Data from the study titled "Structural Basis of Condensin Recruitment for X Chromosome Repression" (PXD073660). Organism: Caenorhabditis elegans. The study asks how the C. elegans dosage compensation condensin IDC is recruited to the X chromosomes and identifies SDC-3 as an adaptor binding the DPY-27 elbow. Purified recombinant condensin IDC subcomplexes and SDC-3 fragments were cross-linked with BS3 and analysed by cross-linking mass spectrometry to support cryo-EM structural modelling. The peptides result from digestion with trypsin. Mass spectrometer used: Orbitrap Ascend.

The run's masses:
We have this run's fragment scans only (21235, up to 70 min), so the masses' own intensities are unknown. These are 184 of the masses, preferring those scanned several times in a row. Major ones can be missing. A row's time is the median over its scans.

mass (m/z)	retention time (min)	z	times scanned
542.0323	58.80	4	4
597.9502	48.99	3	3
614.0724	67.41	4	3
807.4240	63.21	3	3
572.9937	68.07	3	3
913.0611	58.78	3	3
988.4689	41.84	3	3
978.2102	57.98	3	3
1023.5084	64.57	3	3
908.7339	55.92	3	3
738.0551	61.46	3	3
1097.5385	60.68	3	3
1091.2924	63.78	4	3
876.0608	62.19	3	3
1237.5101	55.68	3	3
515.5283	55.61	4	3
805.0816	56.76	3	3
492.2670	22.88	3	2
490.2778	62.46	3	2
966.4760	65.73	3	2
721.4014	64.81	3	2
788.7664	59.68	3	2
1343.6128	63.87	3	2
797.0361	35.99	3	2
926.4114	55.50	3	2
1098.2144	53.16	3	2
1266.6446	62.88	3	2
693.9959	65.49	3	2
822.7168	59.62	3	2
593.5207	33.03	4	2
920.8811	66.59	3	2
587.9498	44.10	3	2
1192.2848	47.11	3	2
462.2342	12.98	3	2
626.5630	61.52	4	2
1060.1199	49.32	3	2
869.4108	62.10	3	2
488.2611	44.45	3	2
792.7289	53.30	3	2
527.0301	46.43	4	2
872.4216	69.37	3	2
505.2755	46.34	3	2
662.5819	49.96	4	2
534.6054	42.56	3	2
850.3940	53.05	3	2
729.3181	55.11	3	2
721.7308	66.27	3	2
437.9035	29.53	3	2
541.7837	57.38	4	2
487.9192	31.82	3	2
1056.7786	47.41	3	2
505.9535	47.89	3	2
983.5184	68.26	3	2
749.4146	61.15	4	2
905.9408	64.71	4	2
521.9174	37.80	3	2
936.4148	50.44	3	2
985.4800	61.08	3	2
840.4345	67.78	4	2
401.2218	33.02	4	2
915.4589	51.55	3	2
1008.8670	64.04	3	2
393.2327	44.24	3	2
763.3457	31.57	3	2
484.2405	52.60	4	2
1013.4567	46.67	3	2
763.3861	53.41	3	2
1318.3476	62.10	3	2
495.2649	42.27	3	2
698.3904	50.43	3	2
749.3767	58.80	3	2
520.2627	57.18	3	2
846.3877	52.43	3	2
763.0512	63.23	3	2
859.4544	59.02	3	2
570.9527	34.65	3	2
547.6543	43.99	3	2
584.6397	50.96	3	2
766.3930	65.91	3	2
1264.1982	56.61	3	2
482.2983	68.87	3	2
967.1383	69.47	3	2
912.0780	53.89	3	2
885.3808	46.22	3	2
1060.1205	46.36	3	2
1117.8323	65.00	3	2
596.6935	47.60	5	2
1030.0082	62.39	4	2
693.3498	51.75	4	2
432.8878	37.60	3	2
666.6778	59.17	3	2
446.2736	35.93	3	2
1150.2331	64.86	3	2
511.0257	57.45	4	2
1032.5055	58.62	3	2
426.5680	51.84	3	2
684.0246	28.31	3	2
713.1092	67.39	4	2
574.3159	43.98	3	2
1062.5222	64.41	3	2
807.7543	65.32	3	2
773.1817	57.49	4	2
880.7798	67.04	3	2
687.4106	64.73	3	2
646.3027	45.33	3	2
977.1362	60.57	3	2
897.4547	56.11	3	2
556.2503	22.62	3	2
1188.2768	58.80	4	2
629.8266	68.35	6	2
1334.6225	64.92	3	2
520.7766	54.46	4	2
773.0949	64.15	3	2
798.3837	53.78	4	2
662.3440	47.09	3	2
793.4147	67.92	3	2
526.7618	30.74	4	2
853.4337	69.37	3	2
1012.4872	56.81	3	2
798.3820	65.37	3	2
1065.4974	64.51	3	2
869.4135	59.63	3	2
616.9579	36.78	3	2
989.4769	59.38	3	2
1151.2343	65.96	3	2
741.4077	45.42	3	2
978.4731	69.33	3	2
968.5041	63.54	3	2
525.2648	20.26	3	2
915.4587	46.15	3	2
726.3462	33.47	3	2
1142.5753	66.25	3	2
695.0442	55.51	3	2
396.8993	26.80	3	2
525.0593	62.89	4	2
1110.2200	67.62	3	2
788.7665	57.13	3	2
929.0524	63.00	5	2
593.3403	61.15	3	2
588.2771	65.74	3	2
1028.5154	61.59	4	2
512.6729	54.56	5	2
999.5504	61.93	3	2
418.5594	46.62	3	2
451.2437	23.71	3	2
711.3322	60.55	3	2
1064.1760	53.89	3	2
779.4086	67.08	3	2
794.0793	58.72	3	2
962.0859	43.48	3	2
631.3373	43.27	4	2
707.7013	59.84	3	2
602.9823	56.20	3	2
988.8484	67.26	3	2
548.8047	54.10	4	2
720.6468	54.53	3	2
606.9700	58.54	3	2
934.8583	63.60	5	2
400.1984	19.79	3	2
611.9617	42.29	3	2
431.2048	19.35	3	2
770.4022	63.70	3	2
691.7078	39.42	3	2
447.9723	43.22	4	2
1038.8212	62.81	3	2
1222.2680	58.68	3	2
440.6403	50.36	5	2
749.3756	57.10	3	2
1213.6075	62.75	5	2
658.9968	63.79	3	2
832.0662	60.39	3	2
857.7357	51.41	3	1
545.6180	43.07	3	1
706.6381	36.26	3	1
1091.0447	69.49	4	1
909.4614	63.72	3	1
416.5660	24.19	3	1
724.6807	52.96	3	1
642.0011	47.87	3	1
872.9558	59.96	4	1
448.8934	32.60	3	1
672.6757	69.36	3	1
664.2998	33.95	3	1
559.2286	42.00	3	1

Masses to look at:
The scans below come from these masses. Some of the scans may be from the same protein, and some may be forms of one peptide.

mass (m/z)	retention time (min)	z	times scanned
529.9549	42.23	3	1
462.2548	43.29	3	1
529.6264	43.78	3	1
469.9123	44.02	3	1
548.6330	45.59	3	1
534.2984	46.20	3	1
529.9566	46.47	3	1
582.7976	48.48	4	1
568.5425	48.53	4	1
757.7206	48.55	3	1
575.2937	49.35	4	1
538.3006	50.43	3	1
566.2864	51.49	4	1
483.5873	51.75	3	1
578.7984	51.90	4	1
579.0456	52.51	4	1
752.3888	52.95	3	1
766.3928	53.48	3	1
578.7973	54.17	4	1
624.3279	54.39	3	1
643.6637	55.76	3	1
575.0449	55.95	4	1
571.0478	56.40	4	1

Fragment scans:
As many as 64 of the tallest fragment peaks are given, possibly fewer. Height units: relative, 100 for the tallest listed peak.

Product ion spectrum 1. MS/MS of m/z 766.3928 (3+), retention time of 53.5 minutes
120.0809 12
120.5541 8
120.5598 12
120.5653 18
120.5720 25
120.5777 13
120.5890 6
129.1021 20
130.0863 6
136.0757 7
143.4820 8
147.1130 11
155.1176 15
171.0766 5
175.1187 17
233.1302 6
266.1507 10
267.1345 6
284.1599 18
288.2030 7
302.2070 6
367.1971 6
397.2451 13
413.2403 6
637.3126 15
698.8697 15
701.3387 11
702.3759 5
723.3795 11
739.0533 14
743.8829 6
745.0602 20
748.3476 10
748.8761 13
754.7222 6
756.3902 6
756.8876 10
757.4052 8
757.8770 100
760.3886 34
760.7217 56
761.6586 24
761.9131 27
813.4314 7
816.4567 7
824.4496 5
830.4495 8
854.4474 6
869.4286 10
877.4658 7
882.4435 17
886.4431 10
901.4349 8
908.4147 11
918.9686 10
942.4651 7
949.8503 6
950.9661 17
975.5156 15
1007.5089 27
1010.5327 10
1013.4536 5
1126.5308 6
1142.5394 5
Likeliest peptide: (+26.02)-EKIEM(+15.99)LDLC(+57.02)LKDHEVNIR
Match confidence: very likely, 85%
Next best: none close
Protein: Condensin complex subunit capg-1 (capg-1, G5EFJ4)
Annotation: 175.1187 [y1], 266.1507 [b2-H2O], 267.1345 [b2-NH3], 284.1599 [b2], 288.2030 [y2], 397.2451 [b3], 698.8697 [y11++], 745.0602 [parent-CH4SO+++], 756.3902 [y12++], 756.8876 [y12++ isotope], 760.3886 [parent-H2O+++], 760.7217 [parent-NH3+++], 854.4474 [y14-CH4SO++], 882.4435 [y7], 886.4431 [y14++], 901.4349 [b7], 918.9686 [y15-CH4SO++], 950.9661 [y15++], 975.5156 [y16-CH4SO++], 1007.5089 [y16++], 1010.5327 [y8]

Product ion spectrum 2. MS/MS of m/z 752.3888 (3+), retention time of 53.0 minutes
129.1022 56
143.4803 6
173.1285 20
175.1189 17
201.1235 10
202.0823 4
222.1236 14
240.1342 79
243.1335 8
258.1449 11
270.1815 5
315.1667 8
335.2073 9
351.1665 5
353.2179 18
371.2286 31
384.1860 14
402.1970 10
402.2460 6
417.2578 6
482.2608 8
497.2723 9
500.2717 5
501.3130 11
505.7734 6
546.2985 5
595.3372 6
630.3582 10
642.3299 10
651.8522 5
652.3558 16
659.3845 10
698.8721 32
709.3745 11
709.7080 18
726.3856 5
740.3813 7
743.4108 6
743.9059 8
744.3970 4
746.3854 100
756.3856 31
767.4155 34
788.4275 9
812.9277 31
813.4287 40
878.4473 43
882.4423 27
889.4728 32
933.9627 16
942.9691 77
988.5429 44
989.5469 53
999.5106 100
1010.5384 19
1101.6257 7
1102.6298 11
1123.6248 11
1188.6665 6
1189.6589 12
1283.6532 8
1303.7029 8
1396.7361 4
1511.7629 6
Against scan 1, the neutral mass is about 42.01 Da lighter. Recurring here: that scan's y1, y7, y8, y11++ and y12++.
Likeliest peptide: EKIEMLDLC(+57.02)LKDHEVNIR
Match confidence: near certain, 99%
Next best: none close
Protein: Condensin complex subunit capg-1 (capg-1, G5EFJ4)
Annotation: 175.1189 [y1], 240.1342 [b2-H2O], 243.1335 [IE internal], 258.1449 [b2], 353.2179 [b3-H2O], 371.2286 [b3], 402.2460 [y3], 482.2608 [b4-H2O], 500.2717 [b4], 501.3130 [y4], 505.7734 [y8++], 630.3582 [y5], 642.3299 [y10++], 698.8721 [y11++], 709.3745 [y17+++], 709.7080 [y17+++ isotope], 726.3856 [b6-H2O], 744.3970 [b6], 746.3854 [parent-H2O+++], 756.3856 [y12++], 767.4155 [y6], 812.9277 [y13++], 813.4287 [y13++ isotope], 878.4473 [y14++], 882.4423 [y7], 933.9627 [y15-H2O++], 942.9691 [y15++], 999.5106 [y16++], 1010.5384 [y8], 1123.6248 [y9], 1283.6532 [y10], 1396.7361 [y11], 1511.7629 [y12]

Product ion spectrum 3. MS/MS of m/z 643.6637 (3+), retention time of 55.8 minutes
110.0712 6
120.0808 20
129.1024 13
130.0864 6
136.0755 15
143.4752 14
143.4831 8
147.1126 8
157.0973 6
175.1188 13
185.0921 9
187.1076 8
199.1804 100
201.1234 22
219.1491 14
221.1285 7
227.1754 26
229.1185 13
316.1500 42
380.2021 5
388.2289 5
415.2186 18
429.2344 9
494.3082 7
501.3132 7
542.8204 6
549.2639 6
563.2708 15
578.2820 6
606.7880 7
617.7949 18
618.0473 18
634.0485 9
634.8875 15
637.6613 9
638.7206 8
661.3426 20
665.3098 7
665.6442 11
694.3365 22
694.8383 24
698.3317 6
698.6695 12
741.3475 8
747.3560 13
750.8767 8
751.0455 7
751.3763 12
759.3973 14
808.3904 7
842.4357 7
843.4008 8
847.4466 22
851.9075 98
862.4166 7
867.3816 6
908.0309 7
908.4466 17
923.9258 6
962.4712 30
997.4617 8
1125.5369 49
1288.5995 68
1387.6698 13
Likeliest peptide: LLSDIVYYDK(+58.01)C(+57.02)LNVR
Match confidence: likely, 75%
Next best: none close
Protein: Condensin complex subunit capg-1 (capg-1, G5EFJ4), if the peptide is right
Annotation: 136.0755 [Y immonium], 175.1188 [y1], 199.1804 [a2], 201.1234 [LS internal], 227.1754 [b2], 229.1185 [DI internal], 316.1500 [LSD internal], 388.2289 [y3], 415.2186 [SDIV internal], 429.2344 [b4], 501.3132 [y4], 563.2708 [y8++], 637.6613 [parent-H2O+++], 661.3426 [y5], 694.3365 [y10++], 694.8383 [y10++ isotope], 750.8767 [y11++], 751.3763 [y11++ isotope], 808.3904 [y12++], 843.4008 [y13-NH3++], 847.4466 [y6], 851.9075 [y13++], 908.4466 [y14++], 962.4712 [y7], 1125.5369 [y8], 1288.5995 [y9], 1387.6698 [y10]

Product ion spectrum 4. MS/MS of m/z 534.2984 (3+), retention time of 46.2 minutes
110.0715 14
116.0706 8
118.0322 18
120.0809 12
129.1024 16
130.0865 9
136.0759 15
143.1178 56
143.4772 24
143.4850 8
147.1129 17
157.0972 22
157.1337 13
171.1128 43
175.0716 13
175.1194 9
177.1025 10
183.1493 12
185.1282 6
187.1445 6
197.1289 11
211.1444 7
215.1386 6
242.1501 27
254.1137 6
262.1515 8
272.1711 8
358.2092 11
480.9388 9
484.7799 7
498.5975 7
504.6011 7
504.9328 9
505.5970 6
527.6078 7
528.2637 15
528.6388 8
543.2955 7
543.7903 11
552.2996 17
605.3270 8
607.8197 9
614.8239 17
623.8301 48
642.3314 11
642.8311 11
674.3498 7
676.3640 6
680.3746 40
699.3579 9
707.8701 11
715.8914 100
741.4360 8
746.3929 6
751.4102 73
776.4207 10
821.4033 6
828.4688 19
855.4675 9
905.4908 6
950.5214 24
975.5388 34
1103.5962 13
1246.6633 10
Likeliest peptide: VAALE(+14.02)QFSNLRPNK
Match confidence: very likely, 90%
Next best: none close
Protein: Condensin complex subunit capg-1 (capg-1, G5EFJ4)
Annotation: 120.0809 [F immonium], 129.1024 [y1-H2O], 130.0865 [y1-NH3], 143.1178 [a2], 147.1129 [y1], 157.1337 [AL-CO internal], 171.1128 [b2], 185.1282 [AL internal], 242.1501 [b3], 358.2092 [y3], 543.2955 [y9-H2O++], 543.7903 [y9-NH3++], 552.2996 [y9++], 614.8239 [y10-H2O++], 623.8301 [y10++], 680.3746 [y11++], 715.8914 [y12++], 741.4360 [y6], 751.4102 [y13++], 828.4688 [y7], 975.5388 [y8], 1103.5962 [y9], 1246.6633 [y10]

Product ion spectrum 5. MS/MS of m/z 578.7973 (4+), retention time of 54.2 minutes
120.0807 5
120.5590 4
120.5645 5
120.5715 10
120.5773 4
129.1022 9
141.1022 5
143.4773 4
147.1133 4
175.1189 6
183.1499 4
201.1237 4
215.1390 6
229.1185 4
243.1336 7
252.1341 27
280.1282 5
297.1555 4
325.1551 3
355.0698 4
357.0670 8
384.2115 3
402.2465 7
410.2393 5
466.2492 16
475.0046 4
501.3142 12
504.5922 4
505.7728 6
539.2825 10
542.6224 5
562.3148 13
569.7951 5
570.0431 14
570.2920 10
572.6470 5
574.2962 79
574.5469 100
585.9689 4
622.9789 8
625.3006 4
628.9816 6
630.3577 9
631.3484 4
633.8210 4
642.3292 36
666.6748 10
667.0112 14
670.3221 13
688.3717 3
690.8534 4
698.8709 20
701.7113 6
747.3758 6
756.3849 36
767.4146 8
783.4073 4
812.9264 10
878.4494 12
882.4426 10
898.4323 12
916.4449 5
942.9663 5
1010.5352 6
Likeliest peptide: EK(+57.02)IEMLDLC(+57.02)LKDHEVNIR
Match confidence: toss-up, 50%
Next best: E(+57.02)KIEMLDLC(+57.02)LKDHEVNIR - long shot, 20%; (+57.02)-EKIEMLDLC(+57.02)LKDHEVNIR - long shot, 5%
Localization is not certain.
Protein: Condensin complex subunit capg-1 (capg-1, G5EFJ4), if the peptide is right
Annotation for the first candidate: 175.1189 [y1], 201.1237 [LD-CO internal], 215.1390 [IE-CO internal], 229.1185 [LD internal], 243.1336 [IE internal], 297.1555 [b2-H2O], 384.2115 [y6++], 402.2465 [y3], 410.2393 [b3-H2O], 466.2492 [y11+++], 501.3142 [y4], 504.5922 [y12+++], 505.7728 [y8++], 539.2825 [b4-H2O], 562.3148 [y9++], 574.2962 [parent-H2O++++], 574.5469 [parent-NH3++++], 585.9689 [y14+++], 628.9816 [y15+++], 630.3577 [y5], 633.8210 [y10-NH3++], 642.3292 [y10++], 666.6748 [y16+++], 667.0112 [y16+++ isotope], 670.3221 [b5-H2O], 698.8709 [y11++], 747.3758 [y12-H2O++], 756.3849 [y12++], 767.4146 [y6], 783.4073 [b6-H2O], 812.9264 [y13++], 878.4494 [y14++], 882.4426 [y7], 898.4323 [b7-H2O], 916.4449 [b7], 942.9663 [y15++], 1010.5352 [y8]

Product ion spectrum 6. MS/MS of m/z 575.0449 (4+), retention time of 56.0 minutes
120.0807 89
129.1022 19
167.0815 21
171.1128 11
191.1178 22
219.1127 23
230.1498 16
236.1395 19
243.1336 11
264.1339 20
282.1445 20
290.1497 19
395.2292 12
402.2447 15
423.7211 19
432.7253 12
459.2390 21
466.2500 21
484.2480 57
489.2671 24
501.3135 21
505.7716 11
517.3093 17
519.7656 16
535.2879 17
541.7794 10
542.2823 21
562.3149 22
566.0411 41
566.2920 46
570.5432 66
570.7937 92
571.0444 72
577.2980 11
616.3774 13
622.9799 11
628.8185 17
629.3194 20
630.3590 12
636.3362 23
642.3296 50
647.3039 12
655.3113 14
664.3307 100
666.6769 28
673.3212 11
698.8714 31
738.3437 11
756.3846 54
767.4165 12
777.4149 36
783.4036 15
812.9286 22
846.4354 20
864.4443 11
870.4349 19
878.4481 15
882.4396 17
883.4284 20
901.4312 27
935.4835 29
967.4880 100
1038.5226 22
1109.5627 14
Compared with scan 2, the neutral mass is about 42.01 Da heavier. Recurring here: scan 2's y6, y7, y8++, y10++, y11++, y12++, y13++ and y14++. Shifted by that mass: that scan's b4 to 542.2823.
Likeliest peptide: (+42.01)-EKIEMLDLC(+57.02)LKDHEVNIR
Match confidence: likely, 75%
Next best: EK(+42.01)IEMLDLC(+57.02)LKDHEVNIR - long shot, 10%
Localization is not certain.
Protein: Condensin complex subunit capg-1 (capg-1, G5EFJ4)
Annotation for the first candidate: 282.1445 [b2-H2O], 395.2292 [b3-H2O], 402.2447 [y3], 466.2500 [y11+++], 501.3135 [y4], 505.7716 [y8++], 542.2823 [b4], 562.3149 [y9++], 570.5432 [parent-H2O++++], 570.7937 [parent-NH3++++], 571.0444 [parent-NH3++++ isotope], 630.3590 [y5], 642.3296 [y10++], 655.3113 [b5-H2O], 666.6769 [y16+++], 673.3212 [b5], 698.8714 [y11++], 756.3846 [y12++], 767.4165 [y6], 812.9286 [y13++], 878.4481 [y14++], 882.4396 [y7], 883.4284 [b7-H2O], 901.4312 [b7]

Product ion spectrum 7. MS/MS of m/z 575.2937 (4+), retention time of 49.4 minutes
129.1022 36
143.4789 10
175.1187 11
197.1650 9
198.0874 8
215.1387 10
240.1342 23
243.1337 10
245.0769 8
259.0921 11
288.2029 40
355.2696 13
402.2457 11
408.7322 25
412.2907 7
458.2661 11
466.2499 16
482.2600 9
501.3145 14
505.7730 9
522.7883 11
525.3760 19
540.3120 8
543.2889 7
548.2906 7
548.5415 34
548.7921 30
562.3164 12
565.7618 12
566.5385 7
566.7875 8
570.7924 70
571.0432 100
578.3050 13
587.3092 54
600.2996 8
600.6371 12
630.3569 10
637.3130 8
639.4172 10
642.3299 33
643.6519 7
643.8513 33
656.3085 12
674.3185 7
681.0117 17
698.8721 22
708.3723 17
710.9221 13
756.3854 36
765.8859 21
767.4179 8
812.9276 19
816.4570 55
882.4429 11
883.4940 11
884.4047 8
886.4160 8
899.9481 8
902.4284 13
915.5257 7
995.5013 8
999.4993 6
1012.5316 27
Likeliest peptide: no reliable match

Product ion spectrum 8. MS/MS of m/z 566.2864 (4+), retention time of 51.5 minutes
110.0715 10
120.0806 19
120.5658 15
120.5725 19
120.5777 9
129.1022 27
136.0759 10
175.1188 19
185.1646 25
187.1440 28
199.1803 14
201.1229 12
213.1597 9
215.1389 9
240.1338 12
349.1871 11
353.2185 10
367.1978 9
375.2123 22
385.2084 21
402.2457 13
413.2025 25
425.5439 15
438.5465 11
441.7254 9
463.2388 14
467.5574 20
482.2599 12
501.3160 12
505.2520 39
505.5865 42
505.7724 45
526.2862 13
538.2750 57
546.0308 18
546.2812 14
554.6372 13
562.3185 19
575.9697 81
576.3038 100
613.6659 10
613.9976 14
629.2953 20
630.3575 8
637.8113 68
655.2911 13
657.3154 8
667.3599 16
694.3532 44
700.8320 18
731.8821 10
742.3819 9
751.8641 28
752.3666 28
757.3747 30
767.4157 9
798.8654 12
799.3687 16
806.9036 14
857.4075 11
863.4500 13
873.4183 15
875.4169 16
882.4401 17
Compared with scan 2, this peptide measures about 6.97 Da heavier. The peaks in common include scan 2's y1, y3, y4, y5, y6, y7 and y8++.
Likeliest peptide: EKIEM(+15.99)LDLC(+47.98)LKDHEVNIR
Match confidence: very likely, 90%
Next best: none close
Protein: Condensin complex subunit capg-1 (capg-1, G5EFJ4)
Annotation: 110.0715 [H immonium], 120.5725 [b2-H2O++], 175.1188 [y1], 240.1338 [b2-H2O], 353.2185 [b3-H2O], 375.2123 [y9+++], 402.2457 [y3], 425.5439 [y10+++], 441.7254 [y7++], 463.2388 [y11+++], 482.2599 [b4-H2O], 501.3160 [y4], 505.7724 [y8++], 562.3185 [y9++], 629.2953 [b5-H2O], 630.3575 [y5], 637.8113 [y10++], 694.3532 [y11++], 742.3819 [b6-H2O], 751.8641 [y12++], 752.3666 [y12++ isotope], 767.4157 [y6], 857.4075 [b7-H2O], 873.4183 [y14-NH3++], 875.4169 [b7], 882.4401 [y7]

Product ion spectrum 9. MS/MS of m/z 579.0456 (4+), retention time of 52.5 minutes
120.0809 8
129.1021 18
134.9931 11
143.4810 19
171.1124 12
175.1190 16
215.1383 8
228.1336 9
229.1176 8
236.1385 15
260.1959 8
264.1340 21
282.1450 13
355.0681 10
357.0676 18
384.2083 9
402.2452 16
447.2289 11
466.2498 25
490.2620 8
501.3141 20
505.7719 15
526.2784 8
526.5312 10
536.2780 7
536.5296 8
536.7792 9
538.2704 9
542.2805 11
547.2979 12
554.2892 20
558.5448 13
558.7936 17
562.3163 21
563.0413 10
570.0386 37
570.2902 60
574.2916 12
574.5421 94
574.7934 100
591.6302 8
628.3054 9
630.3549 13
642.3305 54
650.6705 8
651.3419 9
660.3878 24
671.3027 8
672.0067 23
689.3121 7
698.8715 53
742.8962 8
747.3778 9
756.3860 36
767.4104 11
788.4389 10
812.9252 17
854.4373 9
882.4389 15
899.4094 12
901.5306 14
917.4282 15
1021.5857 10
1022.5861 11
Compared with scan 1, the neutral mass is about 16.00 Da heavier. The peaks in common include that scan's y1, y7, y11++ and y12++. Moved by the same mass: scan 1's b7 to 917.4282.
Likeliest peptide: (+42.01)-EKIEM(+15.99)LDLC(+57.02)LKDHEVNIR
Match confidence: very likely, 85%
Next best: none close
Protein: Condensin complex subunit capg-1 (capg-1, G5EFJ4)
Annotation: 175.1190 [y1], 228.1336 [NI internal], 229.1176 [LD internal], 282.1450 [b2-H2O], 384.2083 [y6++], 402.2452 [y3], 466.2498 [y11+++], 501.3141 [y4], 505.7719 [y8++], 536.2780 [y17++++], 536.5296 [y17++++ isotope], 536.7792 [y17++++ 2nd isotope], 542.2805 [b4], 562.3163 [y9++], 563.0413 [parent-CH4SO++++], 574.5421 [parent-H2O++++], 574.7934 [parent-NH3++++], 630.3549 [y5], 642.3305 [y10++], 671.3027 [b5-H2O], 672.0067 [y16+++], 689.3121 [b5], 698.8715 [y11++], 747.3778 [y12-H2O++], 756.3860 [y12++], 767.4104 [y6], 812.9252 [y13++], 882.4389 [y7], 899.4094 [b7-H2O], 917.4282 [b7]

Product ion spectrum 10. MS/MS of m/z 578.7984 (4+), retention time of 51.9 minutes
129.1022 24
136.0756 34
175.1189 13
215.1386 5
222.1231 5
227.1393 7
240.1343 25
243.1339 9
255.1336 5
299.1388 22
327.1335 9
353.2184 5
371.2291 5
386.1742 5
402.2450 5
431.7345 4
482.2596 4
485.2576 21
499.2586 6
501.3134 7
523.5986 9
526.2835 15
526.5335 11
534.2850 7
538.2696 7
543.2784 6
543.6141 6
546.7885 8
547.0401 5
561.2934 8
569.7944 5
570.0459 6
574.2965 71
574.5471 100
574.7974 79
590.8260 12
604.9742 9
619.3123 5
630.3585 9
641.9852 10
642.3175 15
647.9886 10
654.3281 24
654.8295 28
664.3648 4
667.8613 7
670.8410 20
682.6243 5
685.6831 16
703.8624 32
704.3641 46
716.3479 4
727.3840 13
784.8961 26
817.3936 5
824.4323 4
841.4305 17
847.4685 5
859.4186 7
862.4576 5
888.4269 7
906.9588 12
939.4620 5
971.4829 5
Against scan 2, the neutral mass is about 57.02 Da heavier. Shared peaks include that scan's b3, y1, y3, y4 and y5. Shifted by that mass, divided by the ion's charge: that scan's y6 to 824.4323, y7 to 939.4620, y8++ to 534.2850, y10++ to 670.8410, y11++ to 727.3840.
Likeliest peptide: EKIEMLDLC(+57.02)LKDH(+57.02)EVNIR
Match confidence: likely, 80%
Next best: EKIEMLDLC(+57.02)LKD(+57.02)HEVNIR - long shot, 5%
Localization is not certain.
Protein: Condensin complex subunit capg-1 (capg-1, G5EFJ4)
Annotation for the first candidate: 175.1189 [y1], 215.1386 [IE-CO internal], 240.1343 [b2-H2O], 243.1339 [IE internal], 353.2184 [b3-H2O], 371.2291 [b3], 402.2450 [y3], 482.2596 [b4-H2O], 485.2576 [y11+++], 501.3134 [y4], 523.5986 [y12+++], 534.2850 [y8++], 561.2934 [y13+++], 574.2965 [parent-H2O++++], 574.5471 [parent-NH3++++], 574.7974 [parent-NH3++++ isotope], 590.8260 [y9++], 604.9742 [y14+++], 630.3585 [y5], 647.9886 [y15+++], 670.8410 [y10++], 685.6831 [y16+++], 727.3840 [y11++], 784.8961 [y12++], 824.4323 [y6], 841.4305 [y13++], 859.4186 [b7], 906.9588 [y14++], 939.4620 [y7], 971.4829 [y15++]

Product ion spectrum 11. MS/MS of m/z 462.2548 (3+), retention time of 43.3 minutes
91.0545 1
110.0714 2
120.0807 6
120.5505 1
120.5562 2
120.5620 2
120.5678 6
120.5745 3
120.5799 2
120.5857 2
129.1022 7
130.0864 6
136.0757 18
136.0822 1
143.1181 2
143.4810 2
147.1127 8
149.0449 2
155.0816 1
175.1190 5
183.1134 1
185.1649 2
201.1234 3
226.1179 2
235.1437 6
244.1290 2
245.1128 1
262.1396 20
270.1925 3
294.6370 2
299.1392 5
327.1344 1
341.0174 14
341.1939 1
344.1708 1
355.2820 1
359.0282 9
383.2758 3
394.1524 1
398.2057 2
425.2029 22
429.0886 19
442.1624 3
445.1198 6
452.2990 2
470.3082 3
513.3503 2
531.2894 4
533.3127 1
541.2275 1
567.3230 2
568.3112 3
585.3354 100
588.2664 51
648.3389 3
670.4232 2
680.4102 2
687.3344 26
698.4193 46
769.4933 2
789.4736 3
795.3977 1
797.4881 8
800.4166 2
Likeliest peptide: RLLSDIVYYDK
Match confidence: near certain, 99%
Next best: none close
Protein: Condensin complex subunit capg-1 (capg-1, G5EFJ4)
Annotation: 129.1022 [y1-H2O], 130.0864 [y1-NH3], 136.0757 [Y immonium], 147.1127 [y1], 183.1134 [LS-H2O internal], 201.1234 [LS internal], 244.1290 [y2-H2O], 245.1128 [y2-NH3], 262.1396 [y2], 270.1925 [b2], 294.6370 [y4++], 299.1392 [YY-CO internal], 327.1344 [YY internal], 344.1708 [y5++], 355.2820 [a3], 383.2758 [b3], 425.2029 [y3], 442.1624 [YYD internal], 452.2990 [b4-H2O], 470.3082 [b4], 541.2275 [VYYD internal], 567.3230 [b5-H2O], 568.3112 [b5-NH3], 585.3354 [b5], 588.2664 [y4], 670.4232 [a6], 680.4102 [b6-H2O], 687.3344 [y5], 698.4193 [b6], 769.4933 [a7], 797.4881 [b7], 800.4166 [y6]

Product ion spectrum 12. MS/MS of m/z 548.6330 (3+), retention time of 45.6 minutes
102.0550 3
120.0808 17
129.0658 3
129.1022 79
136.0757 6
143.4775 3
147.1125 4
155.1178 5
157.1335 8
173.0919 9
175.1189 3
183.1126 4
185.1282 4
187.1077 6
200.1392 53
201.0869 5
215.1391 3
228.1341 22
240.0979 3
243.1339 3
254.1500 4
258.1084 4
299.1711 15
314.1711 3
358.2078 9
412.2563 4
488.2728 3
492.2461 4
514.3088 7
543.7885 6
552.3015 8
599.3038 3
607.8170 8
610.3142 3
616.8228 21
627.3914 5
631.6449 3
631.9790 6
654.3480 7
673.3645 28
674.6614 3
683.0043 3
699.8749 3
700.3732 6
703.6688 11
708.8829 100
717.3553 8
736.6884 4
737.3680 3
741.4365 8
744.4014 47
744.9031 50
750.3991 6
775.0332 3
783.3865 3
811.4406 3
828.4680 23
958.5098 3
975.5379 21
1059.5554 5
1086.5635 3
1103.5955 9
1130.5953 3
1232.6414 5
Relative to scan 4, the neutral mass is about 43.00 Da heavier. Shared peaks include that scan's y1, y3, y6, y7, y8, y9 and y9++.
Likeliest peptide: (+57.02)-VAALEQFSNLRPNK
Match confidence: very likely, 85%
Next best: none close
Protein: Condensin complex subunit capg-1 (capg-1, G5EFJ4)
Annotation: 102.0550 [E immonium], 120.0808 [F immonium], 129.1022 [a1], 147.1125 [y1], 157.1335 [AL-CO internal], 185.1282 [AL internal], 200.1392 [a2], 215.1391 [LE-CO internal], 228.1341 [b2], 240.0979 [EQ-H2O internal], 243.1339 [LE internal], 258.1084 [EQ internal], 299.1711 [b3], 314.1711 [ALE internal], 358.2078 [y3], 412.2563 [b4], 488.2728 [y8++], 514.3088 [y4], 543.7885 [y9-NH3++], 552.3015 [y9++], 607.8170 [y10-H2O++], 616.8228 [y10++], 627.3914 [y5], 673.3645 [y11++], 699.8749 [y12-H2O++], 700.3732 [y12-NH3++], 708.8829 [y12++], 741.4365 [y6], 744.4014 [y13++], 744.9031 [y13++ isotope], 811.4406 [y7-NH3], 828.4680 [y7], 958.5098 [y8-NH3], 975.5379 [y8], 1086.5635 [y9-NH3], 1103.5955 [y9], 1232.6414 [y10]

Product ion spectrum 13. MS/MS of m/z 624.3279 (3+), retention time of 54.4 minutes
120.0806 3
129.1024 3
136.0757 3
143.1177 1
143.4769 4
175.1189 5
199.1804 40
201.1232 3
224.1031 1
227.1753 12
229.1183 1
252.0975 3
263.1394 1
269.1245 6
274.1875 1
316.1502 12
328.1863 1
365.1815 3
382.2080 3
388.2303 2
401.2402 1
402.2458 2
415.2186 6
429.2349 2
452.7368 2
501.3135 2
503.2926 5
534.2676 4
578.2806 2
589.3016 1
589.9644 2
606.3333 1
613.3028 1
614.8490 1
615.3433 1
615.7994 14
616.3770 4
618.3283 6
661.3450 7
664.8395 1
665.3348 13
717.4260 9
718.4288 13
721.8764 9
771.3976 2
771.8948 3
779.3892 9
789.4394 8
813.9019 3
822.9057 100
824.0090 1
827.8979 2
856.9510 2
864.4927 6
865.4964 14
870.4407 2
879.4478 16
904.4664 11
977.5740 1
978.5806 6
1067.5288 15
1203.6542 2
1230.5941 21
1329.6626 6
Likeliest peptide: LLSDIVYYDKC(+57.02)LNVR
Match confidence: near certain, 99%
Next best: none close
Protein: Condensin complex subunit capg-1 (capg-1, G5EFJ4)
Annotation: 136.0757 [Y immonium], 175.1189 [y1], 199.1804 [a2], 201.1232 [LS internal], 227.1753 [b2], 229.1183 [DI internal], 263.1394 [VY internal], 274.1875 [y2], 316.1502 [LSD internal], 328.1863 [DIV internal], 388.2303 [y3], 401.2402 [a4], 415.2186 [SDIV internal], 429.2349 [b4], 452.7368 [y7++], 501.3135 [y4], 534.2676 [y8++], 615.7994 [y9++], 618.3283 [parent-H2O+++], 661.3450 [y5], 665.3348 [y10++], 721.8764 [y11++], 779.3892 [y12++], 789.4394 [y6], 813.9019 [y13-H2O++], 822.9057 [y13++], 870.4407 [y14-H2O++], 879.4478 [y14++], 904.4664 [y7], 1067.5288 [y8], 1230.5941 [y9], 1329.6626 [y10]

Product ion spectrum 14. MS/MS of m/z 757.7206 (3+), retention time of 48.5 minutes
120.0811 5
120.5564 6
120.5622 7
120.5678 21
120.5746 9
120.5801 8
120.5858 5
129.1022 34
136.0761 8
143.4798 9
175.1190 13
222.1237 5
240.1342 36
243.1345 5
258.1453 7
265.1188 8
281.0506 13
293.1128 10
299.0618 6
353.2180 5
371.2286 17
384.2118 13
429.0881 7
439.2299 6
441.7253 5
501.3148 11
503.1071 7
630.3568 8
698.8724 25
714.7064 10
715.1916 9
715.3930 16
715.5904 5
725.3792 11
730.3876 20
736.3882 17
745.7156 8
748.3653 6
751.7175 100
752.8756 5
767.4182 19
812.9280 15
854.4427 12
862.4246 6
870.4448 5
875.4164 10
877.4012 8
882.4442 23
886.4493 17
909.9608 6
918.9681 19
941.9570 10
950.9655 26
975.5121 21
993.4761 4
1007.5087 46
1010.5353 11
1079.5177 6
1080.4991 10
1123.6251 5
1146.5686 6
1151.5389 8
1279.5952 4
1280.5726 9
Compared with scan 8, the neutral mass is about 9.02 Da heavier. The peaks in common include that scan's b7, y1, y4, y5, y6, y7 and y7++. Shifted by that mass, divided by the ion's charge: scan 8's y11++ to 698.8724.
Likeliest peptide: EKIEM(+15.99)LDLC(+57.02)LKDHEVNIR
Match confidence: near certain, 99%
Next best: none close
Protein: Condensin complex subunit capg-1 (capg-1, G5EFJ4)
Annotation: 175.1190 [y1], 240.1342 [b2-H2O], 243.1345 [IE internal], 258.1453 [b2], 353.2180 [b3-H2O], 371.2286 [b3], 384.2118 [y6++], 441.7253 [y7++], 501.3148 [y4], 630.3568 [y5], 698.8724 [y11++], 714.7064 [y17+++], 736.3882 [parent-CH4SO+++], 751.7175 [parent-H2O+++], 752.8756 [b12++], 767.4182 [y6], 812.9280 [y13++], 854.4427 [y14-CH4SO++], 875.4164 [b7], 882.4442 [y7], 886.4493 [y14++], 918.9681 [y15-CH4SO++], 941.9570 [y15-H2O++], 950.9655 [y15++], 975.5121 [y16-CH4SO++], 1007.5087 [y16++], 1010.5353 [y8], 1123.6251 [y9]

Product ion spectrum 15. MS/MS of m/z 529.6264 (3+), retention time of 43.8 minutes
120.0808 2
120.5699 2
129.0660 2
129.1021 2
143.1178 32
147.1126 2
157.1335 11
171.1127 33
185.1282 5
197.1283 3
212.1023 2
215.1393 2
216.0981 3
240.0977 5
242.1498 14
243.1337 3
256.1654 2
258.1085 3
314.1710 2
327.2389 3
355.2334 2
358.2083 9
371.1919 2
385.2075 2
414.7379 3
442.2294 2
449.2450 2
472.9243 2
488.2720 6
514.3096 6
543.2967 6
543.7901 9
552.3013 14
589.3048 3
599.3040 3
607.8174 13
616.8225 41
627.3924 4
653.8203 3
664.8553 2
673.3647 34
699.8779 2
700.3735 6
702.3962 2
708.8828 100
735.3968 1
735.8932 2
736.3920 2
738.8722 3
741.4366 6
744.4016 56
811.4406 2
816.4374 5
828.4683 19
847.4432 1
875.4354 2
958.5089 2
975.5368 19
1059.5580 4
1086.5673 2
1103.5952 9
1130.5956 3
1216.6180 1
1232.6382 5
Compared with scan 12, this peptide measures about 57.02 Da lighter. Shared peaks include that scan's y8++, y9, y9++, y10, y10++, y11++, y12++ and y13++. Shifted by that mass: that scan's b2 to 171.1127, b3 to 242.1498, b4 to 355.2334.
Likeliest peptide: VAALEQFSNLRPNK
Match confidence: near certain, 99%
Next best: none close
Protein: Condensin complex subunit capg-1 (capg-1, G5EFJ4)
Annotation: 120.0808 [F immonium], 129.1021 [y1-H2O], 143.1178 [a2], 147.1126 [y1], 157.1335 [AL-CO internal], 171.1127 [b2], 185.1282 [AL internal], 212.1023 [PN internal], 215.1393 [LE-CO internal], 240.0977 [EQ-H2O internal], 242.1498 [b3], 243.1337 [LE internal], 256.1654 [AAL internal], 258.1085 [EQ internal], 314.1710 [ALE internal], 327.2389 [a4], 355.2334 [b4], 358.2083 [y3], 371.1919 [LEQ internal], 385.2075 [AALE internal], 414.7379 [y7++], 442.2294 [ALEQ internal], 449.2450 [y11+++], 472.9243 [y12+++], 488.2720 [y8++], 514.3096 [y4], 543.2967 [y9-H2O++], 543.7901 [y9-NH3++], 552.3013 [y9++], 607.8174 [y10-H2O++], 616.8225 [y10++], 627.3924 [y5], 664.8553 [y11-NH3++], 673.3647 [y11++], 699.8779 [y12-H2O++], 700.3735 [y12-NH3++], 708.8828 [y12++], 735.3968 [y13-H2O++], 735.8932 [y13-NH3++], 736.3920 [y13-NH3++ isotope], 741.4366 [y6], 744.4016 [y13++], 811.4406 [y7-NH3], 828.4683 [y7], 958.5089 [y8-NH3], 975.5368 [y8], 1086.5673 [y9-NH3], 1103.5952 [y9], 1232.6382 [y10]

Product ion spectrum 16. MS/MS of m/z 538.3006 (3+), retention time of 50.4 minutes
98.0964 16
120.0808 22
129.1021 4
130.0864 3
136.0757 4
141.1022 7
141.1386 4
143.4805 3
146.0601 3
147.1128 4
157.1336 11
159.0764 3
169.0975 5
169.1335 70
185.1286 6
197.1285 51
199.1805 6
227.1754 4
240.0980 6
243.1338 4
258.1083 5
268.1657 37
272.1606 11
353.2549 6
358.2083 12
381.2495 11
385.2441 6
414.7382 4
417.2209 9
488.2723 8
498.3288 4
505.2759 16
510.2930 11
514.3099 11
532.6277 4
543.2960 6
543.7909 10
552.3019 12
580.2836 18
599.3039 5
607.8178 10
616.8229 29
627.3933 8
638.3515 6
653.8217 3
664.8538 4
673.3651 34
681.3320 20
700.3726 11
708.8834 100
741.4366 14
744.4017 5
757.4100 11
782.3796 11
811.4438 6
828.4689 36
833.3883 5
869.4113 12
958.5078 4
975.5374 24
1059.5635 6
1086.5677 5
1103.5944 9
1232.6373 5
Compared with scan 15, the neutral mass is about 26.02 Da heavier. Recurring here: that scan's y8++, y9, y9++, y10, y10++, y11++, y12++ and y13++. Moved by the same mass: that scan's b2 to 197.1285, b3 to 268.1657, b4 to 381.2495.
Likeliest peptide: (+26.02)-VAALEQFSNLRPNK
Match confidence: very likely, 85%
Next best: none close
Protein: Condensin complex subunit capg-1 (capg-1, G5EFJ4)
Annotation: 98.0964 [a1], 120.0808 [F immonium], 129.1021 [y1-H2O], 130.0864 [y1-NH3], 147.1128 [y1], 157.1336 [AL-CO internal], 169.1335 [a2], 185.1286 [AL internal], 197.1285 [b2], 240.0980 [EQ-H2O internal], 243.1338 [LE internal], 258.1083 [EQ internal], 268.1657 [b3], 353.2549 [a4], 358.2083 [y3], 381.2495 [b4], 414.7382 [y7++], 488.2723 [y8++], 510.2930 [b5], 514.3099 [y4], 532.6277 [parent-NH3+++], 543.2960 [y9-H2O++], 543.7909 [y9-NH3++], 552.3019 [y9++], 607.8178 [y10-H2O++], 616.8229 [y10++], 627.3933 [y5], 638.3515 [b6], 664.8538 [y11-NH3++], 673.3651 [y11++], 700.3726 [y12-NH3++], 708.8834 [y12++], 741.4366 [y6], 744.4017 [y13++], 811.4438 [y7-NH3], 828.4689 [y7], 958.5078 [y8-NH3], 975.5374 [y8], 1086.5677 [y9-NH3], 1103.5944 [y9], 1232.6373 [y10]

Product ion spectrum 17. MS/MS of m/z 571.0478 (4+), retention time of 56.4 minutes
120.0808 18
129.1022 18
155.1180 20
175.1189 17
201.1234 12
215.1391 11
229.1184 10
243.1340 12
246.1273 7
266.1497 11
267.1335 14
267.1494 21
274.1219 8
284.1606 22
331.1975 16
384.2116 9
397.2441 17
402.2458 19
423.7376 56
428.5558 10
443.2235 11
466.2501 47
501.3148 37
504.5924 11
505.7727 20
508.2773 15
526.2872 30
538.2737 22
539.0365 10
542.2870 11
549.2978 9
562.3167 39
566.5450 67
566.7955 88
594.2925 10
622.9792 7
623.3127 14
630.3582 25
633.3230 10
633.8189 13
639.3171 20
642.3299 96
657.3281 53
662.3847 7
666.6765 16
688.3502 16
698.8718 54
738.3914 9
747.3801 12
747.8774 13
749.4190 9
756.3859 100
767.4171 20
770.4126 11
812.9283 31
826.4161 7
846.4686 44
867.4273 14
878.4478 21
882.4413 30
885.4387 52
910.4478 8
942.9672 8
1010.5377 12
Relative to scan 1, the neutral mass is about 15.99 Da lighter. Shared peaks include that scan's b2, b3, y1, y7, y8, y11++ and y12++. Moved by the same mass, divided by the ion's charge: scan 1's b7 to 885.4387, y14++ to 878.4478, y15++ to 942.9672.
Likeliest peptide: (+26.02)-EKIEMLDLC(+57.02)LKDHEVNIR
Match confidence: likely, 80%
Next best: none close
Protein: Condensin complex subunit capg-1 (capg-1, G5EFJ4), if the peptide is right
Annotation: 175.1189 [y1], 201.1234 [LD-CO internal], 215.1391 [IE-CO internal], 229.1184 [LD internal], 243.1340 [IE internal], 246.1273 [LC(+57.02)-CO internal], 266.1497 [b2-H2O], 267.1335 [b2-NH3], 274.1219 [LC(+57.02) internal], 284.1606 [b2], 384.2116 [y6++], 397.2441 [b3], 402.2458 [y3], 428.5558 [y10+++], 443.2235 [b7++], 466.2501 [y11+++], 501.3148 [y4], 504.5924 [y12+++], 505.7727 [y8++], 508.2773 [b4-H2O], 526.2872 [b4], 542.2870 [y13+++], 562.3167 [y9++], 566.5450 [parent-H2O++++], 566.7955 [parent-NH3++++], 594.2925 [b14+++], 630.3582 [y5], 633.3230 [y10-H2O++], 633.8189 [y10-NH3++], 639.3171 [b5-H2O], 642.3299 [y10++], 657.3281 [b5], 666.6765 [y16+++], 698.8718 [y11++], 747.3801 [y12-H2O++], 747.8774 [y12-NH3++], 756.3859 [y12++], 767.4171 [y6], 770.4126 [b6], 812.9283 [y13++], 826.4161 [b13++], 867.4273 [b7-H2O], 878.4478 [y14++], 882.4413 [y7], 885.4387 [b7], 942.9672 [y15++], 1010.5377 [y8]

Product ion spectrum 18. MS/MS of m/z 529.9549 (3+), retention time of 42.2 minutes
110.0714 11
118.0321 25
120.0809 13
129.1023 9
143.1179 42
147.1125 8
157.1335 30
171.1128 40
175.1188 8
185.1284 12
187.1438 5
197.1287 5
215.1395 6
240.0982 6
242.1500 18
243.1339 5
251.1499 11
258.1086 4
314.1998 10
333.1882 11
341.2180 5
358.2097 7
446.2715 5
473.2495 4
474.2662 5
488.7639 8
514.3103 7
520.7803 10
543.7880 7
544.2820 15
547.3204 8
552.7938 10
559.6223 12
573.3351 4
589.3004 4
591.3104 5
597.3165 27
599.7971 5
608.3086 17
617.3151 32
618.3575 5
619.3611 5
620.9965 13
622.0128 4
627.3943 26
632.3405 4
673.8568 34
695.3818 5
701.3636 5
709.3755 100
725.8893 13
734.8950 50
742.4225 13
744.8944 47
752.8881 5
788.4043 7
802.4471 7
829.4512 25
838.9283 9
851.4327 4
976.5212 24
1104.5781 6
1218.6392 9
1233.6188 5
Compared with scan 15, this peptide measures about 0.99 Da heavier. Shared peaks include that scan's b2, b3, y1, y3, y4 and y5. Moved by the same mass, divided by the ion's charge: that scan's y6 to 742.4225, y7 to 829.4512, y8 to 976.5212, y8++ to 488.7639, y9 to 1104.5781.
Likeliest peptide: VAALEQFSN(+0.98)LRPNK
Match confidence: near certain, 99%
Next best: none close
Protein: Condensin complex subunit capg-1 (capg-1, G5EFJ4)
Annotation: 120.0809 [F immonium], 129.1023 [y1-H2O], 143.1179 [a2], 147.1125 [y1], 157.1335 [AL-CO internal], 171.1128 [b2], 185.1284 [AL internal], 215.1395 [LE-CO internal], 240.0982 [EQ-H2O internal], 242.1500 [b3], 243.1339 [LE internal], 258.1086 [EQ internal], 314.1998 [y5++], 358.2097 [y3], 473.2495 [y12+++], 488.7639 [y8++], 514.3103 [y4], 543.7880 [y9-H2O++], 544.2820 [y9-NH3++], 552.7938 [y9++], 608.3086 [y10-H2O++], 617.3151 [y10++], 627.3943 [y5], 673.8568 [y11++], 709.3755 [y12++], 742.4225 [y6], 744.8944 [y13++], 829.4512 [y7], 976.5212 [y8], 1104.5781 [y9], 1233.6188 [y10]

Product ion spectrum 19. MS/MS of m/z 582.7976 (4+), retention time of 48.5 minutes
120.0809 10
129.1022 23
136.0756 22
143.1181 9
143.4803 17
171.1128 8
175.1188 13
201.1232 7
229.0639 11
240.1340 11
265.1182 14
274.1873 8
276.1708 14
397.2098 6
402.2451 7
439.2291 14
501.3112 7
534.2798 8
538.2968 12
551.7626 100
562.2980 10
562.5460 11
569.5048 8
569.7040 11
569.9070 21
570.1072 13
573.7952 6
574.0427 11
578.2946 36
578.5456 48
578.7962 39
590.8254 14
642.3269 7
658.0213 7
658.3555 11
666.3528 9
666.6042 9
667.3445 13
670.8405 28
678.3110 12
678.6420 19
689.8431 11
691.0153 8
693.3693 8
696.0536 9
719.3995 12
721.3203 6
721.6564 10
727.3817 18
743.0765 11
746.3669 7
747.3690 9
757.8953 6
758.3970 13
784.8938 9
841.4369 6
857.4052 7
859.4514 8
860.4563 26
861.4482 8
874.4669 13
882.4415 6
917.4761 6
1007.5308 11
Relative to scan 14, this peptide measures about 57.02 Da heavier. Recurring here: scan 14's y1, y4 and y7. Moved by the same mass, divided by the ion's charge: that scan's y11++ to 727.3817, y13++ to 841.4369.
Likeliest peptide: EKIEM(+15.99)LDLC(+57.02)LK(+57.02)DHEVNIR
Match confidence: likely, 80%
Next best: none close
Protein: Condensin complex subunit capg-1 (capg-1, G5EFJ4), if the peptide is right
Annotation: 175.1188 [y1], 240.1340 [b2-H2O], 402.2451 [y3], 501.3112 [y4], 534.2798 [y8++], 578.2946 [parent-H2O++++], 578.5456 [parent-NH3++++], 578.7962 [parent-NH3++++ isotope], 590.8254 [y9++], 670.8405 [y10++], 691.0153 [y16+++], 727.3817 [y11++], 784.8938 [y12++], 841.4369 [y13++], 857.4052 [b7-H2O], 882.4415 [y7]

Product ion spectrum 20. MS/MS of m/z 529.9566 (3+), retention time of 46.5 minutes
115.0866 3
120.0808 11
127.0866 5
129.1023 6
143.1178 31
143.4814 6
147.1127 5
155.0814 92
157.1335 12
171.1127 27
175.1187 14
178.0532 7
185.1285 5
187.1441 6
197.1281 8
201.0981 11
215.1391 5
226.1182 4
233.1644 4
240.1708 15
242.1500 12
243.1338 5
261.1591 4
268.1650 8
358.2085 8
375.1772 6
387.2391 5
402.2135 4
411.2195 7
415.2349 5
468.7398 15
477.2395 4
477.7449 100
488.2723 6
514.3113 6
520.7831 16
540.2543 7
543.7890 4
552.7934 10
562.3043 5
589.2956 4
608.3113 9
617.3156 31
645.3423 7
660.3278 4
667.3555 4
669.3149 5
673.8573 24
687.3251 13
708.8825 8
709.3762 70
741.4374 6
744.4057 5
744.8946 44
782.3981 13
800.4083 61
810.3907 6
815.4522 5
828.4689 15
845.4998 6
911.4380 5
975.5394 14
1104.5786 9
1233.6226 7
The same precursor as scan 18, but 4 min later. A modification may sit on another residue here, which would move the fragments between the two sites. The peaks in common include that scan's y4, y9, y9++, y10, y10++, y11++, y12++ and y13++.
Likeliest peptide: VAALEQ(+0.98)FSNLRPNK
Match confidence: near certain, 99%
Next best: none close
Protein: Condensin complex subunit capg-1 (capg-1, G5EFJ4)
Annotation: 120.0808 [F immonium], 129.1023 [y1-H2O], 143.1178 [a2], 147.1127 [y1], 171.1127 [b2], 242.1500 [b3], 261.1591 [y2], 358.2085 [y3], 488.2723 [y8++], 514.3113 [y4], 543.7890 [y9-H2O++], 552.7934 [y9++], 608.3113 [y10-H2O++], 617.3156 [y10++], 673.8573 [y11++], 709.3762 [y12++], 741.4374 [y6], 744.8946 [y13++], 828.4689 [y7], 975.5394 [y8], 1104.5786 [y9], 1233.6226 [y10]

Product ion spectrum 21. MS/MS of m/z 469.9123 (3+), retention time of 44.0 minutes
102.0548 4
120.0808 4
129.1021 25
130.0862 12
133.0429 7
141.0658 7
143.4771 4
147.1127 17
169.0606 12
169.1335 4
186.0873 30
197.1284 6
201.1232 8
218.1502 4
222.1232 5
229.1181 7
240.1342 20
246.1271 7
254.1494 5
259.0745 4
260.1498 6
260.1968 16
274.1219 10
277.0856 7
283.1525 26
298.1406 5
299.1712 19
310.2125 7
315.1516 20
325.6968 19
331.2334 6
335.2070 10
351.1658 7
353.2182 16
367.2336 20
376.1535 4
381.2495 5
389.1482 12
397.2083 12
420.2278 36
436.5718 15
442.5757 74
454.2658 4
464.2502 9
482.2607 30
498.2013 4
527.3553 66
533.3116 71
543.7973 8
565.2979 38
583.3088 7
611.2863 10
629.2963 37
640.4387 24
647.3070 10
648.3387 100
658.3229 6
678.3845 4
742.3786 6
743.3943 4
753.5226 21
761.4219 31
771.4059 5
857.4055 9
Likeliest peptide: EKIEM(+15.99)LDLC(+57.02)LK
Match confidence: near certain, 99%
Next best: none close
Protein: Condensin complex subunit capg-1 (capg-1, G5EFJ4)
Annotation: 102.0548 [a1], 129.1021 [y1-H2O], 130.0862 [y1-NH3], 133.0429 [C(cam) immonium], 147.1127 [y1], 201.1232 [LD-CO internal], 229.1181 [LD internal], 240.1342 [b2-H2O], 246.1271 [LC(+57.02)-CO internal], 259.0745 [EM(+15.99)-H2O internal], 260.1968 [y2], 274.1219 [LC(+57.02) internal], 277.0856 [EM(+15.99) internal], 315.1516 [b5-H2O++], 353.2182 [b3-H2O], 376.1535 [M(+15.99)LD internal], 389.1482 [DLC(+57.02) internal], 420.2278 [y3], 482.2607 [b4-H2O], 533.3116 [y4], 583.3088 [b5-CH4SO], 629.2963 [b5-H2O], 647.3070 [b5], 648.3387 [y5], 742.3786 [b6-H2O], 761.4219 [y6], 857.4055 [b7-H2O]

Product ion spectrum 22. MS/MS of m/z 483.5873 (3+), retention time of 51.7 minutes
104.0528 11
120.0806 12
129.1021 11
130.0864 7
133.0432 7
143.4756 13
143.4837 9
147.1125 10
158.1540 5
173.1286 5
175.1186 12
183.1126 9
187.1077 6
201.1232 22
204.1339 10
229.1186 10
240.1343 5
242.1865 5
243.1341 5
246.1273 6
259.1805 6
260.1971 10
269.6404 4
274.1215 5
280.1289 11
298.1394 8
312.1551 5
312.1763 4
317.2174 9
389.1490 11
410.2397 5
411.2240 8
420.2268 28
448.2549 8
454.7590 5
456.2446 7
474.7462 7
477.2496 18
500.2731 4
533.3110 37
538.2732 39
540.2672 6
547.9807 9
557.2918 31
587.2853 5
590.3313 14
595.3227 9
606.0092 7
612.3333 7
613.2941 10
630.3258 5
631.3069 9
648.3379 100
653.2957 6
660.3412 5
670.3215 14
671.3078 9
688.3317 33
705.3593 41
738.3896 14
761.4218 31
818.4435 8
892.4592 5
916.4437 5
Likeliest peptide: (+57.02)-EKIEMLDLC(+57.02)LK
Match confidence: long shot, 35%
Next best: EK(+57.02)IEMLDLC(+57.02)LK - long shot, 25%; E(+57.02)KIEMLDLC(+57.02)LK - long shot, 10%
Localization is not certain.
Protein: Condensin complex subunit capg-1 (capg-1, G5EFJ4), if the peptide is right
Annotation for the first candidate: 104.0528 [M immonium], 129.1021 [y1-H2O], 130.0864 [y1-NH3], 133.0432 [C(cam) immonium], 147.1125 [y1], 201.1232 [LD-CO internal], 229.1186 [LD internal], 242.1865 [y2-H2O], 243.1341 [IE internal], 246.1273 [LC(+57.02)-CO internal], 260.1971 [y2], 274.1215 [LC(+57.02) internal], 298.1394 [b2-NH3], 389.1490 [DLC(+57.02) internal], 410.2397 [b3-H2O], 411.2240 [b3-NH3], 420.2268 [y3], 533.3110 [y4], 540.2672 [b4-NH3], 557.2918 [b4], 630.3258 [y5-H2O], 631.3069 [y5-NH3], 648.3379 [y5], 660.3412 [a5], 670.3215 [b5-H2O], 671.3078 [b5-NH3], 688.3317 [b5], 761.4218 [y6], 892.4592 [y7], 916.4437 [b7]

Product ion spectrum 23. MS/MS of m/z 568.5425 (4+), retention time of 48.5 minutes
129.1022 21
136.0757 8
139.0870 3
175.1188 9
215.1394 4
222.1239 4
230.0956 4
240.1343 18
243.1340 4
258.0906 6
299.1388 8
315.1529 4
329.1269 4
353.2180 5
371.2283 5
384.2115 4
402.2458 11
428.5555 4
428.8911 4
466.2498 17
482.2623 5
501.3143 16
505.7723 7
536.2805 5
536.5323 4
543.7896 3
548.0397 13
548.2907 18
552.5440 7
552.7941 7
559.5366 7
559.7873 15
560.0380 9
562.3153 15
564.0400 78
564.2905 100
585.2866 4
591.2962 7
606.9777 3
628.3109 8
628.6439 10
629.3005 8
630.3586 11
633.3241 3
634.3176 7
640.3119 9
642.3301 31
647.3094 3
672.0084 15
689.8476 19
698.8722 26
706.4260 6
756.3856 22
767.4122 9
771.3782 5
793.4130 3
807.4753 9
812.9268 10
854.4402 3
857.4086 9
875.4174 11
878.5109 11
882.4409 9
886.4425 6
The same neutral mass as scan 14, in a different charge state and at about the same time. Recurring here: that scan's y4, y5, y6, y6++, y7, y11++, y13++ and y14++.
Likeliest peptide: EKIEM(+15.99)LDLC(+57.02)LKDHEVNIR
Match confidence: near certain, 99%
Next best: none close
Protein: Condensin complex subunit capg-1 (capg-1, G5EFJ4)
Annotation: 175.1188 [y1], 215.1394 [IE-CO internal], 240.1343 [b2-H2O], 243.1340 [IE internal], 315.1529 [b5-H2O++], 353.2180 [b3-H2O], 371.2283 [b3], 384.2115 [y6++], 402.2458 [y3], 428.5555 [y10+++], 428.8911 [y10+++ isotope], 466.2498 [y11+++], 482.2623 [b4-H2O], 501.3143 [y4], 505.7723 [y8++], 536.2805 [y17++++], 536.5323 [y17++++ isotope], 552.5440 [parent-CH4SO++++], 552.7941 [parent-CH4SO++++ isotope], 562.3153 [y9++], 564.0400 [parent-H2O++++], 564.2905 [parent-NH3++++], 591.2962 [y14+++], 629.3005 [b5-H2O], 630.3586 [y5], 633.3241 [y10-H2O++], 634.3176 [y15+++], 642.3301 [y10++], 647.3094 [b5], 672.0084 [y16+++], 698.8722 [y11++], 756.3856 [y12++], 767.4122 [y6], 812.9268 [y13++], 854.4402 [y14-CH4SO++], 857.4086 [b7-H2O], 875.4174 [b7], 882.4409 [y7], 886.4425 [y14++]

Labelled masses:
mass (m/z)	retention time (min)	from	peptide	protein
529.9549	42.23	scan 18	VAALEQFSN(+0.98)LRPNK	capg-1
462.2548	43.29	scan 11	RLLSDIVYYDK	capg-1
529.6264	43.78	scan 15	VAALEQFSNLRPNK	capg-1
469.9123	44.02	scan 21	EKIEM(+15.99)LDLC(+57.02)LK	capg-1
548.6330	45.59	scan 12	(+57.02)-VAALEQFSNLRPNK	capg-1
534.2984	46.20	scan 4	VAALE(+14.02)QFSNLRPNK	capg-1
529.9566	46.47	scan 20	VAALEQ(+0.98)FSNLRPNK	capg-1
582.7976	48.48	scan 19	EKIEM(+15.99)LDLC(+57.02)LK(+57.02)DHEVNIR (uncertain)	capg-1, if the peptide is right
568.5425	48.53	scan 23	EKIEM(+15.99)LDLC(+57.02)LKDHEVNIR	capg-1
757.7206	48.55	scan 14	EKIEM(+15.99)LDLC(+57.02)LKDHEVNIR	capg-1
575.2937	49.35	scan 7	unassigned	-
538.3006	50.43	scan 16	(+26.02)-VAALEQFSNLRPNK	capg-1
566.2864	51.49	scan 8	EKIEM(+15.99)LDLC(+47.98)LKDHEVNIR	capg-1
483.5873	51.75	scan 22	(+57.02)-EKIEMLDLC(+57.02)LK (only a guess)	capg-1, if the peptide is right
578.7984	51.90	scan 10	EKIEMLDLC(+57.02)LKDH(+57.02)EVNIR (site uncertain)	capg-1
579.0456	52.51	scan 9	(+42.01)-EKIEM(+15.99)LDLC(+57.02)LKDHEVNIR	capg-1
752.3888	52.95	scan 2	EKIEMLDLC(+57.02)LKDHEVNIR	capg-1
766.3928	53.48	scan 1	(+26.02)-EKIEM(+15.99)LDLC(+57.02)LKDHEVNIR	capg-1
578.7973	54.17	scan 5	EK(+57.02)IEMLDLC(+57.02)LKDHEVNIR (only a guess)	capg-1, if the peptide is right
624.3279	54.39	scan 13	LLSDIVYYDKC(+57.02)LNVR	capg-1
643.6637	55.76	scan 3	LLSDIVYYDK(+58.01)C(+57.02)LNVR (uncertain)	capg-1, if the peptide is right
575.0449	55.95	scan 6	(+42.01)-EKIEMLDLC(+57.02)LKDHEVNIR (site uncertain)	capg-1
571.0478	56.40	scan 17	(+26.02)-EKIEMLDLC(+57.02)LKDHEVNIR (uncertain)	capg-1, if the peptide is right

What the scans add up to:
- Scans 1, 2, 4, 6, 8, 9, 10, 11, 12, 13, 14, 15, 16, 18, 20, 21 and 23: 5 peptides of Condensin complex subunit capg-1 (capg-1, G5EFJ4). These scans cover residues 306-335 and 339-356 of its 1153 residues. Scans 3, 5, 17, 19 and 22 may belong here too.